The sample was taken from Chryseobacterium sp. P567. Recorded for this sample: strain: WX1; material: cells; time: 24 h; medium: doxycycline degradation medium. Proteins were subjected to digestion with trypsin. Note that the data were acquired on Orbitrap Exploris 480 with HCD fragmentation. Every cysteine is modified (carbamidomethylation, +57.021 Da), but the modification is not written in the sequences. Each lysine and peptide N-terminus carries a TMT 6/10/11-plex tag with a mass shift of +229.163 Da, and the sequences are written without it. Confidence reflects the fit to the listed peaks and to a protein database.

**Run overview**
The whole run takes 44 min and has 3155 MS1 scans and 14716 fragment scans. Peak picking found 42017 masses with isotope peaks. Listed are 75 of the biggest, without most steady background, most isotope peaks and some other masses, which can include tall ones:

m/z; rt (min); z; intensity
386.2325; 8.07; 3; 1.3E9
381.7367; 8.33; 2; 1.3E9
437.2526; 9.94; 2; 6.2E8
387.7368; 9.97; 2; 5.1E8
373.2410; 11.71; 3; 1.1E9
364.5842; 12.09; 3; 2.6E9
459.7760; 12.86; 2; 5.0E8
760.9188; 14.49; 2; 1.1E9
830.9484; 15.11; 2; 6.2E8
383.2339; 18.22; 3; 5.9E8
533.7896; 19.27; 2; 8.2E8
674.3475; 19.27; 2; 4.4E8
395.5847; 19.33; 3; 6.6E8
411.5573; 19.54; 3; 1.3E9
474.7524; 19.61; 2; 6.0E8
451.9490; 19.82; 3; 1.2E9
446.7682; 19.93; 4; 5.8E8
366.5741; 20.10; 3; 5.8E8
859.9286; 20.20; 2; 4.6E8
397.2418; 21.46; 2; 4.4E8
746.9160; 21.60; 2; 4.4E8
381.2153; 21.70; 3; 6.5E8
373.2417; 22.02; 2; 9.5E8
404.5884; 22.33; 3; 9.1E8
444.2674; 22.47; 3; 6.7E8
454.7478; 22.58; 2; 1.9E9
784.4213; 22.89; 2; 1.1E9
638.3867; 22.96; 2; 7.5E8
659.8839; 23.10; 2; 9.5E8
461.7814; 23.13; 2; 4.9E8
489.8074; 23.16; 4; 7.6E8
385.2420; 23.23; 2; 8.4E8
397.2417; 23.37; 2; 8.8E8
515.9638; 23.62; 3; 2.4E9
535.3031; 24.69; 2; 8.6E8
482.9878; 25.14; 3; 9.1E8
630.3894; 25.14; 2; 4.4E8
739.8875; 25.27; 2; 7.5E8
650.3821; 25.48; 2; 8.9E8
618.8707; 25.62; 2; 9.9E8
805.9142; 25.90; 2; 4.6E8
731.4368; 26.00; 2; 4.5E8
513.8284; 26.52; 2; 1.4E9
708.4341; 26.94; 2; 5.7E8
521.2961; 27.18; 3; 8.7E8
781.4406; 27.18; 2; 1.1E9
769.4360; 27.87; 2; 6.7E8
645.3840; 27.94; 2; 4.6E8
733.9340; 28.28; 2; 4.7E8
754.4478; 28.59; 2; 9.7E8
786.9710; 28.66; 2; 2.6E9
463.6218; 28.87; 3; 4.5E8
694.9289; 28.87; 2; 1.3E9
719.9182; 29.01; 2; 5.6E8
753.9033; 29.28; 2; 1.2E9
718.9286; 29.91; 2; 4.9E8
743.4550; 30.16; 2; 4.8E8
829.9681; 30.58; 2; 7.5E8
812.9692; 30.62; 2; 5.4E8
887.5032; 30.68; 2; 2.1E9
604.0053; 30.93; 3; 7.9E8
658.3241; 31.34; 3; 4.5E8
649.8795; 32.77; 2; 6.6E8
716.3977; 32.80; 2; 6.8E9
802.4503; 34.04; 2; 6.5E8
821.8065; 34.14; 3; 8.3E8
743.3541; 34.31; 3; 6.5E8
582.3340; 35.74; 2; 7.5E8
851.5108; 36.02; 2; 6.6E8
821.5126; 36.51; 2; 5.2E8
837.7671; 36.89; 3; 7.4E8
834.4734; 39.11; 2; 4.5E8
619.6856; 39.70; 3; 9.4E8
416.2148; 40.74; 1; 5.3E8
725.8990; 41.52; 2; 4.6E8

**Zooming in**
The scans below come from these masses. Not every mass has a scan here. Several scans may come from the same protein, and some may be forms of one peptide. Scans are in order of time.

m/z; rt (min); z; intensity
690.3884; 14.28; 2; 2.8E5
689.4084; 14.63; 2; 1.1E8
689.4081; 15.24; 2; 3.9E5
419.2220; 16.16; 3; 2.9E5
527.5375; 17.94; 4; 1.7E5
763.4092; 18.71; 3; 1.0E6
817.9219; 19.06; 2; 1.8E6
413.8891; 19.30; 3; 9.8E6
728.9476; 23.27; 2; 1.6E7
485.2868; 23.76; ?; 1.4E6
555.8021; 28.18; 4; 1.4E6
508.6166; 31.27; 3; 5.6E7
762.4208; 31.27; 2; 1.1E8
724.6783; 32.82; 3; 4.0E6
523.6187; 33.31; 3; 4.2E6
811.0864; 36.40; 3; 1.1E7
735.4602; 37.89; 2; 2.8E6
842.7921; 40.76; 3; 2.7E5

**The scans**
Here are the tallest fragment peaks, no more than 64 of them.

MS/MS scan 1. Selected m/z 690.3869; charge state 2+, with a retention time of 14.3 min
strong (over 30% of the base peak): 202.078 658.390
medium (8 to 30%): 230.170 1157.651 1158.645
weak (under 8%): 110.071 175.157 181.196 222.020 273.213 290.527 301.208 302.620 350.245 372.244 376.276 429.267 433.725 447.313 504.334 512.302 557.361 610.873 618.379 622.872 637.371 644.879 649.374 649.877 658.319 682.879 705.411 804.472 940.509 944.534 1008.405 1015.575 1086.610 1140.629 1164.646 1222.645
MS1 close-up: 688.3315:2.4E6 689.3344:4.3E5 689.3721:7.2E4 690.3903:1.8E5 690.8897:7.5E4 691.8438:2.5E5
Candidate: AAGM(ox)VSNGAK (confidence 90%)
Protein: Peptidase (EU348_12010, A0A411DNG6, Chryseobacterium indologenes)
Ion assignments:
  230.170 tag ion
  273.213 a1
  301.208 b1
  372.244 b2
  376.276 y1
  429.267 b3
  447.313 y2
  504.334 y3
  512.302 b4-CH4SO
  618.379 y4
  658.390 precursor-CH4SO(2+)
  705.411 y5
  804.472 y6
  940.509 b9-CH4SO
  944.534 y8-CH4SO
  1015.575 y9-CH4SO

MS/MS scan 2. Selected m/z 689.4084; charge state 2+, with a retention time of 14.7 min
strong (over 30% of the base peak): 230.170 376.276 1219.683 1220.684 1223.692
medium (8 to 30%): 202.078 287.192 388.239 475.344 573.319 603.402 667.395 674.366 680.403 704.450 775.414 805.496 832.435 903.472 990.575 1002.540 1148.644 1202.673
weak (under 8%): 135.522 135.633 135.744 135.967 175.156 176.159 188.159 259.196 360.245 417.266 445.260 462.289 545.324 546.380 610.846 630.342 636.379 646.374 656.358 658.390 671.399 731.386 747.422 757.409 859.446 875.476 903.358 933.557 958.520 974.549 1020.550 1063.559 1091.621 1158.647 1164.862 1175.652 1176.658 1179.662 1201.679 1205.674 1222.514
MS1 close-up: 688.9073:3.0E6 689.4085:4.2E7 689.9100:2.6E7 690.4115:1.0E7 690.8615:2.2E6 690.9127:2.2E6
Candidate: GTGQTTGAVK (confidence 99%)
Protein: DUF3108 domain-containing protein (EG352_20100, A0AAD0YYI6, Chryseobacterium indologenes)
Ion assignments:
  230.170 tag ion
  259.196 a1
  287.192 b1
  360.245 a2
  376.276 y1
  388.239 b2
  417.266 a3
  445.260 b3
  475.344 y2
  545.324 a4
  546.380 y3
  573.319 b4
  603.402 y4
  646.374 a5
  656.358 b5-H2O
  674.366 b5
  680.403 precursor-H2O(2+)
  704.450 y5
  747.422 a6
  757.409 b6-H2O
  775.414 b6
  805.496 y6
  832.435 b7
  875.476 a8
  903.472 b8
  933.557 y7
  974.549 a9
  990.575 y8
  1002.540 b9
  1091.621 y9

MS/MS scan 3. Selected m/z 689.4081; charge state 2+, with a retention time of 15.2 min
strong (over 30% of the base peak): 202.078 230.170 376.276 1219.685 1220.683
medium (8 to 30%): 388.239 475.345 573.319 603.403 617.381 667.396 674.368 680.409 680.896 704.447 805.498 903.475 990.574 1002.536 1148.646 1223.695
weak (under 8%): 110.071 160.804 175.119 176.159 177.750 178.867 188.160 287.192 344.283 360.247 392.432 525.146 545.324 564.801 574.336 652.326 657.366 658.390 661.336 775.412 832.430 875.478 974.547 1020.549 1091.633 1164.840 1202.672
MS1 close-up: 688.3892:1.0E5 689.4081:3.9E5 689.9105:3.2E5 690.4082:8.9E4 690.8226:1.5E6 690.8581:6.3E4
Same precursor as scan 2. Recurring here: that scan's b9, y1, y2, y4, y5, y6, y8 and y9.
Candidate: GTGQTTGAVK (confidence 99%)
Protein: DUF3108 domain-containing protein (EG352_20100, A0AAD0YYI6, Chryseobacterium indologenes)
Ion assignments:
  230.170 tag ion
  287.192 b1
  360.247 a2
  376.276 y1
  388.239 b2
  475.345 y2
  545.324 a4
  573.319 b4
  603.403 y4
  674.368 b5
  680.409 precursor-H2O(2+)
  680.896 precursor-NH3(2+)
  704.447 y5
  775.412 b6
  805.498 y6
  832.430 b7
  875.478 a8
  903.475 b8
  974.547 a9
  990.574 y8
  1002.536 b9
  1091.633 y9

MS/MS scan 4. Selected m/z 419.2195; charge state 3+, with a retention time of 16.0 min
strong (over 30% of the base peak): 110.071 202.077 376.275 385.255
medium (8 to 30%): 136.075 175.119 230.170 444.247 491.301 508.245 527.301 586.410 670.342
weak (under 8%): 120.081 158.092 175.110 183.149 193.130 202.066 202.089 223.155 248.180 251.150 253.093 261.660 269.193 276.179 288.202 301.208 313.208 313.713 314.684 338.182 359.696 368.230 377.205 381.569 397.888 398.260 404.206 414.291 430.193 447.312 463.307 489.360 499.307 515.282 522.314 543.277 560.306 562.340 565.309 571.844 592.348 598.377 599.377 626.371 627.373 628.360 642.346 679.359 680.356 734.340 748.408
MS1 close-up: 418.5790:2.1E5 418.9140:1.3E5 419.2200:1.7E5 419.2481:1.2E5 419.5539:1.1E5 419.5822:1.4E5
Candidate: M(ox)MPEHPLR (confidence 95%)
Protein: Purine nucleoside phosphorylase (EG352_12140, A0A3G5YZM3, Chryseobacterium indologenes)
Ion assignments:
  110.071 imm. H
  158.092 y1-NH3
  175.119 y1
  193.130 y3(2+)
  230.170 tag ion
  261.660 y4(2+)
  288.202 y2
  368.230 y3-NH3
  377.205 b1
  385.255 y3
  397.888 precursor-CH4SO(3+)
  444.247 b2-CH4SO
  508.245 b2
  522.314 y4
  670.342 b4-CH4SO
  734.340 b4
  748.408 y6

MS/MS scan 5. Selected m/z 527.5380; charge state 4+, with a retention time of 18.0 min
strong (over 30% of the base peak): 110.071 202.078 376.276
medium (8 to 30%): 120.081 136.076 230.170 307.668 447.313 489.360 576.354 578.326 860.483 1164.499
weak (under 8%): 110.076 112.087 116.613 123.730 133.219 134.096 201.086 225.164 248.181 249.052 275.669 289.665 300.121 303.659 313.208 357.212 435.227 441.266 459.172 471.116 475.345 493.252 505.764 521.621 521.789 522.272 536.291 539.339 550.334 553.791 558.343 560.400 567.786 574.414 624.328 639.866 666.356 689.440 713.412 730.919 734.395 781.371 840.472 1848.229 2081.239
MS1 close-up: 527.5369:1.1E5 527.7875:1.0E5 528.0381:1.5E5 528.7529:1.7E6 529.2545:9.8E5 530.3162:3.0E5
Candidate: M(ox)QHINQHLFHEAK (confidence 99%)
Protein: Lipid A biosynthesis acyltransferase (EU348_07570, A0A411DL36, Chryseobacterium indologenes)
Ion assignments:
  110.071 imm. H
  120.081 imm. F
  230.170 tag ion
  357.212 y4(2+)
  376.276 y1
  435.227 b5(2+)
  441.266 b2-CH4SO
  447.313 y2
  493.252 internal QHIN
  558.343 y3-H2O
  567.786 b7(2+)
  576.354 y3
  578.326 b3-CH4SO
  624.328 b8(2+)
  713.412 y4
  860.483 y5

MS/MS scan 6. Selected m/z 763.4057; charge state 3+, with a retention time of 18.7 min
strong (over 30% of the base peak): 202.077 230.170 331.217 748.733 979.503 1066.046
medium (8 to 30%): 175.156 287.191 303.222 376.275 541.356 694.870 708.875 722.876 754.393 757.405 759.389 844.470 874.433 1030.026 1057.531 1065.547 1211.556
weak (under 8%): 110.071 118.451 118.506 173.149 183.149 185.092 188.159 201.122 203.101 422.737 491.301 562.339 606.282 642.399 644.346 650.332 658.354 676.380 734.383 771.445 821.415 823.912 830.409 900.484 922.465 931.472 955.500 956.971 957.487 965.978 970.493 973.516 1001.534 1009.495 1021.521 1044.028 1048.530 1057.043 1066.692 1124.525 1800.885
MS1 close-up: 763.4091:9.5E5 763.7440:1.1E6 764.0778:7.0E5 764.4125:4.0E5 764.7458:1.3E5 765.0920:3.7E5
Candidate: TPITEETGTREPANGEK (confidence 99%)
Protein: 3-methyl-2-oxobutanoate dehydrogenase (2-methylpropanoyl-transferring) (EU348_08400, A0A411DLE1, Chryseobacterium indologenes)
Ion assignments:
  230.170 tag ion
  303.222 a1
  331.217 b1
  376.275 y1
  422.737 y6(2+)
  541.356 b3
  562.339 y3
  642.399 b4
  644.346 y10(2+)
  658.354 b10(2+)
  676.380 y4
  694.870 y11(2+)
  722.876 b11(2+)
  757.405 precursor-H2O(3+)
  759.389 y12(2+)
  771.445 b5
  823.912 y13(2+)
  844.470 y6
  874.433 y14(2+)
  900.484 b6
  922.465 y15-NH3(2+)
  955.500 y7-H2O
  956.971 b16(2+)
  970.493 y16-H2O(2+)
  973.516 y7
  979.503 y16(2+)
  1001.534 b7

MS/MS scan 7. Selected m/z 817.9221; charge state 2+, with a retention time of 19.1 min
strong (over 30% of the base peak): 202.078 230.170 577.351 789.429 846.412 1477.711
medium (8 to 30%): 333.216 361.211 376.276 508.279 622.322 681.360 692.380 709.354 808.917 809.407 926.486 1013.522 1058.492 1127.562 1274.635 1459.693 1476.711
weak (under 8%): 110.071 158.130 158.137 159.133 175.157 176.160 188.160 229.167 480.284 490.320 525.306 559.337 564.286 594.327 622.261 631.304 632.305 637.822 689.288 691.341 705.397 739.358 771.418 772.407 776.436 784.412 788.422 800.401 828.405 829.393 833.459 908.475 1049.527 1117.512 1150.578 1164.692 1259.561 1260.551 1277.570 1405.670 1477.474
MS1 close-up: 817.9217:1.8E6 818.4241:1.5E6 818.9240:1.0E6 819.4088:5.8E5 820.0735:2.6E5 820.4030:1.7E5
Candidate: MFNSHPDSNK (confidence 99%)
Protein: Peptidase (EU348_12010, A0A411DNG6, Chryseobacterium indologenes)
Ion assignments:
  110.071 imm. H
  230.170 tag ion
  333.216 a1
  361.211 b1
  376.276 y1
  480.284 a2
  490.320 y2
  508.279 b2
  559.337 y3-H2O
  564.286 y8(2+)
  577.351 y3
  594.327 a3
  622.322 b3
  637.822 y9(2+)
  681.360 a4
  691.341 b4-H2O
  692.380 y4
  709.354 b4
  771.418 y5-H2O
  772.407 y5-NH3
  789.429 y5
  808.917 precursor-H2O(2+)
  809.407 precursor-NH3(2+)
  828.405 b5-H2O
  829.393 b5-NH3
  846.412 b5
  908.475 y6-H2O
  926.486 y6
  1013.522 y7
  1058.492 b7
  1127.562 y8
  1259.561 b9
  1274.635 y9

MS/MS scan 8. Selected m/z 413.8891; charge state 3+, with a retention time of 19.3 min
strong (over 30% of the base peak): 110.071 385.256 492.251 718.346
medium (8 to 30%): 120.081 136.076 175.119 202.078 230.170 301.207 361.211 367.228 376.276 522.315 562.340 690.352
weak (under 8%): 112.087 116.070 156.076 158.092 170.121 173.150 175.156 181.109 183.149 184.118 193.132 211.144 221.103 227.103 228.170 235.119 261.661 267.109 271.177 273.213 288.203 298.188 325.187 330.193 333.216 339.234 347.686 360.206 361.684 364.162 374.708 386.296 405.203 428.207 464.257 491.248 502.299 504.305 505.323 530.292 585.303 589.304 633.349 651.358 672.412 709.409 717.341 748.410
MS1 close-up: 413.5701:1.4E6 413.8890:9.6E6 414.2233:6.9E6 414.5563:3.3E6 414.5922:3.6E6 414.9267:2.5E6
Against scan 4, the neutral mass is about 15.99 Da lighter. Recurring here: that scan's y1, y2, y3, y3(2+), y4, y4(2+) and y6. Shifted by that mass: that scan's b1 to 361.211, b2 to 492.251, b4 to 718.346.
Candidate: MMPEHPLR (confidence 99%)
Protein: Purine nucleoside phosphorylase (EG352_12140, A0A3G5YZM3, Chryseobacterium indologenes)
Ion assignments:
  110.071 imm. H
  112.087 imm. R-NH3
  158.092 y1-NH3
  175.119 y1
  183.149 internal PL-CO
  193.132 y3(2+)
  211.144 internal PL
  227.103 internal PE
  230.170 tag ion
  235.119 internal HP
  261.661 y4(2+)
  267.109 internal EH
  271.177 y2-NH3
  288.203 y2
  333.216 a1
  361.211 b1
  364.162 internal PEH
  374.708 y6(2+)
  385.256 y3
  428.207 b5(2+)
  464.257 a2
  492.251 b2
  504.305 y4-H2O
  522.315 y4
  589.304 b3
  633.349 y5-H2O
  651.358 y5
  690.352 a4
  718.346 b4
  748.410 y6

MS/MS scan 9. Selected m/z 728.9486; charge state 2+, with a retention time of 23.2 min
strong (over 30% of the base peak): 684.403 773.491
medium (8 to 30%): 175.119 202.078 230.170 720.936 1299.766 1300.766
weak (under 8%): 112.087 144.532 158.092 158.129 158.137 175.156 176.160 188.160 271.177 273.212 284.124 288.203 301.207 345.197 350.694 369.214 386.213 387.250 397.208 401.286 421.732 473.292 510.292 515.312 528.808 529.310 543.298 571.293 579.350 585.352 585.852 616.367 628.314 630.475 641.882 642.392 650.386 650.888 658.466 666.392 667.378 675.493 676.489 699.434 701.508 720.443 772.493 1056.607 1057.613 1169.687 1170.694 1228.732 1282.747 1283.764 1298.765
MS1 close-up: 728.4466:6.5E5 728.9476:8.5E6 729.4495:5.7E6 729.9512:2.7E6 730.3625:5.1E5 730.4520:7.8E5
Candidate: AKDPGEILR (confidence 99%)
Protein: 3-methyl-2-oxobutanoate dehydrogenase (2-methylpropanoyl-transferring) (EU348_08400, A0A411DLE1, Chryseobacterium indologenes)
Ion assignments:
  112.087 imm. R-NH3
  158.092 y1-NH3
  175.119 y1
  230.170 tag ion
  271.177 y2-NH3
  273.212 a1
  284.124 internal PGE
  288.203 y2
  301.207 b1
  397.208 internal PGEI
  401.286 y3
  473.292 internal KD
  510.292 internal PGEIL
  528.808 b6(2+)
  585.352 b7(2+)
  630.475 a2
  658.466 b2
  666.392 y6-H2O
  667.378 y6-NH3
  684.403 y6
  773.491 b3
  1056.607 b6
  1169.687 b7

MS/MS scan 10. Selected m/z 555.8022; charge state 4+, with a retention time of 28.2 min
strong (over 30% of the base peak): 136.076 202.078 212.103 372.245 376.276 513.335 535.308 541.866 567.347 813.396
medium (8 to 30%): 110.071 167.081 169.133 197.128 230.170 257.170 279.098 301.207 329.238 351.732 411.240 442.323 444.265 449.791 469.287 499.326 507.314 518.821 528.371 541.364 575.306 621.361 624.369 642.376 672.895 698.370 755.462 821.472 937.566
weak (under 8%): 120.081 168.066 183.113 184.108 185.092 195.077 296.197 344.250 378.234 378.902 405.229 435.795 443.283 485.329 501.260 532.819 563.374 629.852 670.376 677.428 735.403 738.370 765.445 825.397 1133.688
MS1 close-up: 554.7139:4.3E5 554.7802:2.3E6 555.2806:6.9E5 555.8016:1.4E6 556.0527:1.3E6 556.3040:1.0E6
Candidate: AAYYDPNPVIMLEHK selected as M+1 (confidence 80%); else AAYYDPN(deam)PVIMLEHK (confidence 15%)
Deamidation and a 13C precursor both add about 1 Da.
Protein: a variant or close relative of 3-methyl-2-oxobutanoate dehydrogenase (2-methylpropanoyl-transferring) (EU348_08400, A0A411DLE1, Chryseobacterium indologenes)
Ion assignments for the leading candidate:
  110.071 imm. H
  136.076 imm. Y
  169.133 internal PV-CO
  184.108 internal PN-CO
  197.128 internal PV
  212.103 internal PN
  230.170 tag ion
  257.170 y2(2+)
  279.098 internal YD
  301.207 b1
  344.250 a2
  372.245 b2
  376.276 y1
  378.234 y4(2+)
  507.314 a3
  513.335 y2
  535.308 b3
  624.369 y3-H2O
  642.376 y3
  670.376 a4
  698.370 b4
  755.462 y4
  813.396 b5

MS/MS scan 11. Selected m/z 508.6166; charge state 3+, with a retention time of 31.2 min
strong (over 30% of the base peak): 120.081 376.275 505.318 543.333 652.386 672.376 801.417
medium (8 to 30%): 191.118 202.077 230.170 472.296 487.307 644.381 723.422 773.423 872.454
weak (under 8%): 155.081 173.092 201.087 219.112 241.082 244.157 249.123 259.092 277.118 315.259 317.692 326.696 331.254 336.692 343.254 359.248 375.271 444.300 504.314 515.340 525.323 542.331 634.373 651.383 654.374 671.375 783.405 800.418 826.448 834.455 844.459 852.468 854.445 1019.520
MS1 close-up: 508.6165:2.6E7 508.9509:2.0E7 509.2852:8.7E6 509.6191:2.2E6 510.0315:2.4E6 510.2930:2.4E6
Candidate: LEAEEAFEK (confidence 99%)
Protein: 3-methyl-2-oxobutanoate dehydrogenase (2-methylpropanoyl-transferring) (EU348_08400, A0A411DLE1, Chryseobacterium indologenes)
Ion assignments:
  120.081 imm. F
  173.092 internal EA-CO
  191.118 internal AF-CO
  201.087 internal EA
  219.112 internal AF
  230.170 tag ion
  241.082 internal EE-H2O
  244.157 y2-H2O(2+)
  249.123 internal FE-CO
  259.092 internal EE
  277.118 internal FE
  315.259 a1
  317.692 y3-H2O(2+)
  326.696 y3(2+)
  343.254 b1
  359.248 y1-NH3
  376.275 y1
  444.300 a2
  472.296 b2
  487.307 y2-H2O
  505.318 y2
  515.340 a3
  525.323 b3-H2O
  543.333 b3
  634.373 y3-H2O
  644.381 a4
  652.386 y3
  672.376 b4
  723.422 y4
  773.423 a5
  783.405 b5-H2O
  801.417 b5
  834.455 y5-H2O
  844.459 a6
  852.468 y5
  854.445 b6-H2O
  872.454 b6
  1019.520 b7

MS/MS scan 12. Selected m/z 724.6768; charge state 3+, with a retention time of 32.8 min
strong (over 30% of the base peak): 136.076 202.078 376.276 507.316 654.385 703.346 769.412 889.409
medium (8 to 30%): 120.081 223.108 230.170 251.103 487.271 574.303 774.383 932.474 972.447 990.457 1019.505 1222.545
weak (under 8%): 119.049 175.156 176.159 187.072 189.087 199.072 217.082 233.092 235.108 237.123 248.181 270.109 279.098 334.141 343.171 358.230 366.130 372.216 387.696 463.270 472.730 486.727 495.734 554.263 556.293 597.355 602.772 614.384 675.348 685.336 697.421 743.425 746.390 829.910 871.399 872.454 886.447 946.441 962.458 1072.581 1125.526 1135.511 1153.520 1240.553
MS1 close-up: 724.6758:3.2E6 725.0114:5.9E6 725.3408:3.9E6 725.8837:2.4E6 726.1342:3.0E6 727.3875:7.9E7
Candidate: QESEADTYSYDFMK (confidence 99%)
Protein: Peptidase (EU348_12010, A0A411DNG6, Chryseobacterium indologenes)
Ion assignments:
  120.081 imm. F
  136.076 imm. Y
  187.072 internal AD
  189.087 internal ES-CO
  199.072 internal ES-H2O
  217.082 internal ES
  223.108 internal YS-CO
  230.170 tag ion
  233.092 internal YS-H2O
  251.103 internal YS
  279.098 internal YD
  358.230 b1
  366.130 internal SYD
  376.276 y1
  487.271 b2
  507.316 y2
  556.293 b3-H2O
  574.303 b3
  654.385 y3
  675.348 a4
  685.336 b4-H2O
  703.346 b4
  746.390 a5
  769.412 y4
  774.383 b5
  871.399 b6-H2O
  889.409 b6
  932.474 y5
  962.458 a7
  972.447 b7-H2O
  990.457 b7
  1019.505 y6
  1125.526 a8
  1135.511 b8-H2O
  1153.520 b8
  1222.545 b9-H2O
  1240.553 b9

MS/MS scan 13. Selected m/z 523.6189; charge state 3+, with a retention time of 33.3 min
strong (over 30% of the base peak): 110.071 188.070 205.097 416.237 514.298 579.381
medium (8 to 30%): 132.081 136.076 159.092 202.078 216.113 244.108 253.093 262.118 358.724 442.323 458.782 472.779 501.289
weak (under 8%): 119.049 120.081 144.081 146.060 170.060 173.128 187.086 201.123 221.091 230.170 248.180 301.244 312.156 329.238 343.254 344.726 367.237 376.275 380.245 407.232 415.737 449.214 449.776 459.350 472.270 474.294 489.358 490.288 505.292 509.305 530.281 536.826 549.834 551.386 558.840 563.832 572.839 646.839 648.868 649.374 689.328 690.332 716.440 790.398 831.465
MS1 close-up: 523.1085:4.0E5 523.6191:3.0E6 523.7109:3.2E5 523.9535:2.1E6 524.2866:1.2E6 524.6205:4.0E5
Candidate: VLHHDITVYGW (confidence 99%)
Protein: Asparagine--tRNA ligase (asnS, A0A411DJV4, Chryseobacterium indologenes)
Ion assignments:
  110.071 imm. H
  136.076 imm. Y
  159.092 imm. W
  173.128 internal TV-CO
  187.086 y1-H2O
  201.123 internal TV
  205.097 y1
  221.091 internal YG
  230.170 tag ion
  244.108 y2-H2O
  253.093 internal HD
  262.118 y2
  301.244 a1
  329.238 b1
  358.724 b4(2+)
  407.232 b5-H2O(2+)
  416.237 b5(2+)
  442.323 b2
  472.779 b6(2+)
  514.298 b7-H2O(2+)
  551.386 a3
  563.832 b8-H2O(2+)
  572.839 b8(2+)
  579.381 b3
  716.440 b4
  831.465 b5

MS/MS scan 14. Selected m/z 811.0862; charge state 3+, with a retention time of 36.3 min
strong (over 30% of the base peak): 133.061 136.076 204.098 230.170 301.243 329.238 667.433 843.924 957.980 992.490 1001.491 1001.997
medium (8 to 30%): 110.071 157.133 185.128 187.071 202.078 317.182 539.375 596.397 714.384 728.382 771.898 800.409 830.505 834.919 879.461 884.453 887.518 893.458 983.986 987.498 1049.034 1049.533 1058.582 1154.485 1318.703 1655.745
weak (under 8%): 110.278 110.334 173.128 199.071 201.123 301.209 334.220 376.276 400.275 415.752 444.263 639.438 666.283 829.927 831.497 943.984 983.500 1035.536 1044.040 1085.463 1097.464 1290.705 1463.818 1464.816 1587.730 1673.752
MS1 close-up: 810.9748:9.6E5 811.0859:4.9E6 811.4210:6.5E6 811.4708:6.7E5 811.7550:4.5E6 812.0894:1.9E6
Candidate: VPIGAYGGGGPYHSGSVESILAN (confidence 99%)
Protein: 3-methyl-2-oxobutanoate dehydrogenase (2-methylpropanoyl-transferring) (EU348_08400, A0A411DLE1, Chryseobacterium indologenes)
Ion assignments:
  110.071 imm. H
  133.061 y1
  136.076 imm. Y
  157.133 internal LA-CO
  173.128 internal SI-CO
  185.128 internal LA
  187.071 y2-NH3
  201.123 internal SI
  204.098 y2
  230.170 tag ion
  301.243 a1
  317.182 y3
  329.238 b1
  539.375 b3
  596.397 b4
  639.438 a5
  667.433 b5
  728.382 b13(2+)
  771.898 b14(2+)
  800.409 b15(2+)
  834.919 b16-H2O(2+)
  843.924 b16(2+)
  884.453 b17-H2O(2+)
  887.518 b7
  893.458 b17(2+)
  957.980 b18(2+)
  992.490 b19-H2O(2+)
  1001.491 b19(2+)
  1001.997 b19(2+) isotope
  1049.034 b20-H2O(2+)
  1049.533 b20-H2O(2+) isotope
  1058.582 b10
  1290.705 a12
  1318.703 b12

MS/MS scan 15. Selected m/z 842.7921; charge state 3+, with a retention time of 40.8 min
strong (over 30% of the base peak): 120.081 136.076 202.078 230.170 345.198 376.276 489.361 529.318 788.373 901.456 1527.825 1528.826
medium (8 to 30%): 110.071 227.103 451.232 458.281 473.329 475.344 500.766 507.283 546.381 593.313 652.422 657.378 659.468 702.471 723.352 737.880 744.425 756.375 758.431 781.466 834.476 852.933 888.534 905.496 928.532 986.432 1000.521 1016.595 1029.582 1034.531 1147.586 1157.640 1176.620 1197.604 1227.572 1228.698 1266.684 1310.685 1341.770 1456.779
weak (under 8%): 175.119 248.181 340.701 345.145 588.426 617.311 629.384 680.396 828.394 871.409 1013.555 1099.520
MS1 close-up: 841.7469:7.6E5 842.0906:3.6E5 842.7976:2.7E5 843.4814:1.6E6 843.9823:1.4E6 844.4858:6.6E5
Candidate: NSADGNIVFLSYGANDLAVK (confidence 99%)
Protein: SGNH/GDSL hydrolase family protein (EU348_03140, A0A411DIN0, Chryseobacterium indologenes)
Ion assignments:
  120.081 imm. F
  136.076 imm. Y
  230.170 tag ion
  376.276 y1
  475.344 y2
  546.381 y3
  617.311 b4
  659.468 y4
  788.373 b6
  888.534 y6
  901.456 b7
  1000.521 b8
  1016.595 y8
  1147.586 b9
  1266.684 y10

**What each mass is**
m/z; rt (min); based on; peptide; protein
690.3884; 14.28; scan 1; AAGM(ox)VSNGAK; Peptidase (A0A411DNG6)
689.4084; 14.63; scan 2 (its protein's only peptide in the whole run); GTGQTTGAVK; DUF3108 domain-containing protein (A0AAD0YYI6) (rests on one peptide)
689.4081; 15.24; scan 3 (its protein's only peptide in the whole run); GTGQTTGAVK; DUF3108 domain-containing protein (A0AAD0YYI6) (rests on one peptide)
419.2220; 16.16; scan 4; M(ox)MPEHPLR; Purine nucleoside phosphorylase (A0A3G5YZM3)
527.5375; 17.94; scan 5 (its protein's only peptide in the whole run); M(ox)QHINQHLFHEAK; Lipid A biosynthesis acyltransferase (A0A411DL36) (rests on one peptide)
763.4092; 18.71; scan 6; TPITEETGTREPANGEK; 3-methyl-2-oxobutanoate dehydrogenase (2-methylpropanoyl-transferring) (A0A411DLE1)
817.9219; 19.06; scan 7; MFNSHPDSNK; Peptidase (A0A411DNG6)
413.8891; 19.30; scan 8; MMPEHPLR; Purine nucleoside phosphorylase (A0A3G5YZM3)
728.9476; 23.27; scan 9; AKDPGEILR; 3-methyl-2-oxobutanoate dehydrogenase (2-methylpropanoyl-transferring) (A0A411DLE1)
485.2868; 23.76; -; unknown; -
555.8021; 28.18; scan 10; AAYYDPNPVIMLEHK selected as M+1 (uncertain); a variant or close relative of 3-methyl-2-oxobutanoate dehydrogenase (2-methylpropanoyl-transferring) (A0A411DLE1)
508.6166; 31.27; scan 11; LEAEEAFEK; 3-methyl-2-oxobutanoate dehydrogenase (2-methylpropanoyl-transferring) (A0A411DLE1)
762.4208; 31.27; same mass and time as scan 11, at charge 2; LEAEEAFEK; 3-methyl-2-oxobutanoate dehydrogenase (2-methylpropanoyl-transferring) (A0A411DLE1)
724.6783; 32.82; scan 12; QESEADTYSYDFMK; Peptidase (A0A411DNG6)
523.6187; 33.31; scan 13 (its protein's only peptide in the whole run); VLHHDITVYGW; asnS (rests on one peptide)
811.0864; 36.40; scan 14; VPIGAYGGGGPYHSGSVESILAN; 3-methyl-2-oxobutanoate dehydrogenase (2-methylpropanoyl-transferring) (A0A411DLE1)
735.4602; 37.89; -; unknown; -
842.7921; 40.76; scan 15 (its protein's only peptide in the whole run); NSADGNIVFLSYGANDLAVK; SGNH/GDSL hydrolase family protein (A0A411DIN0) (rests on one peptide)

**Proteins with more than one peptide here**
- Scans 1, 7 and 12: 3 peptides of Peptidase (EU348_12010, A0A411DNG6, Chryseobacterium indologenes). These scans cover residues 27-36, 187-200 and 231-240 of its 270 residues.
- Scans 6, 9, 10, 11 and 14: 5 peptides of 3-methyl-2-oxobutanoate dehydrogenase (2-methylpropanoyl-transferring) (EU348_08400, A0A411DLE1, Chryseobacterium indologenes) or of its close relatives.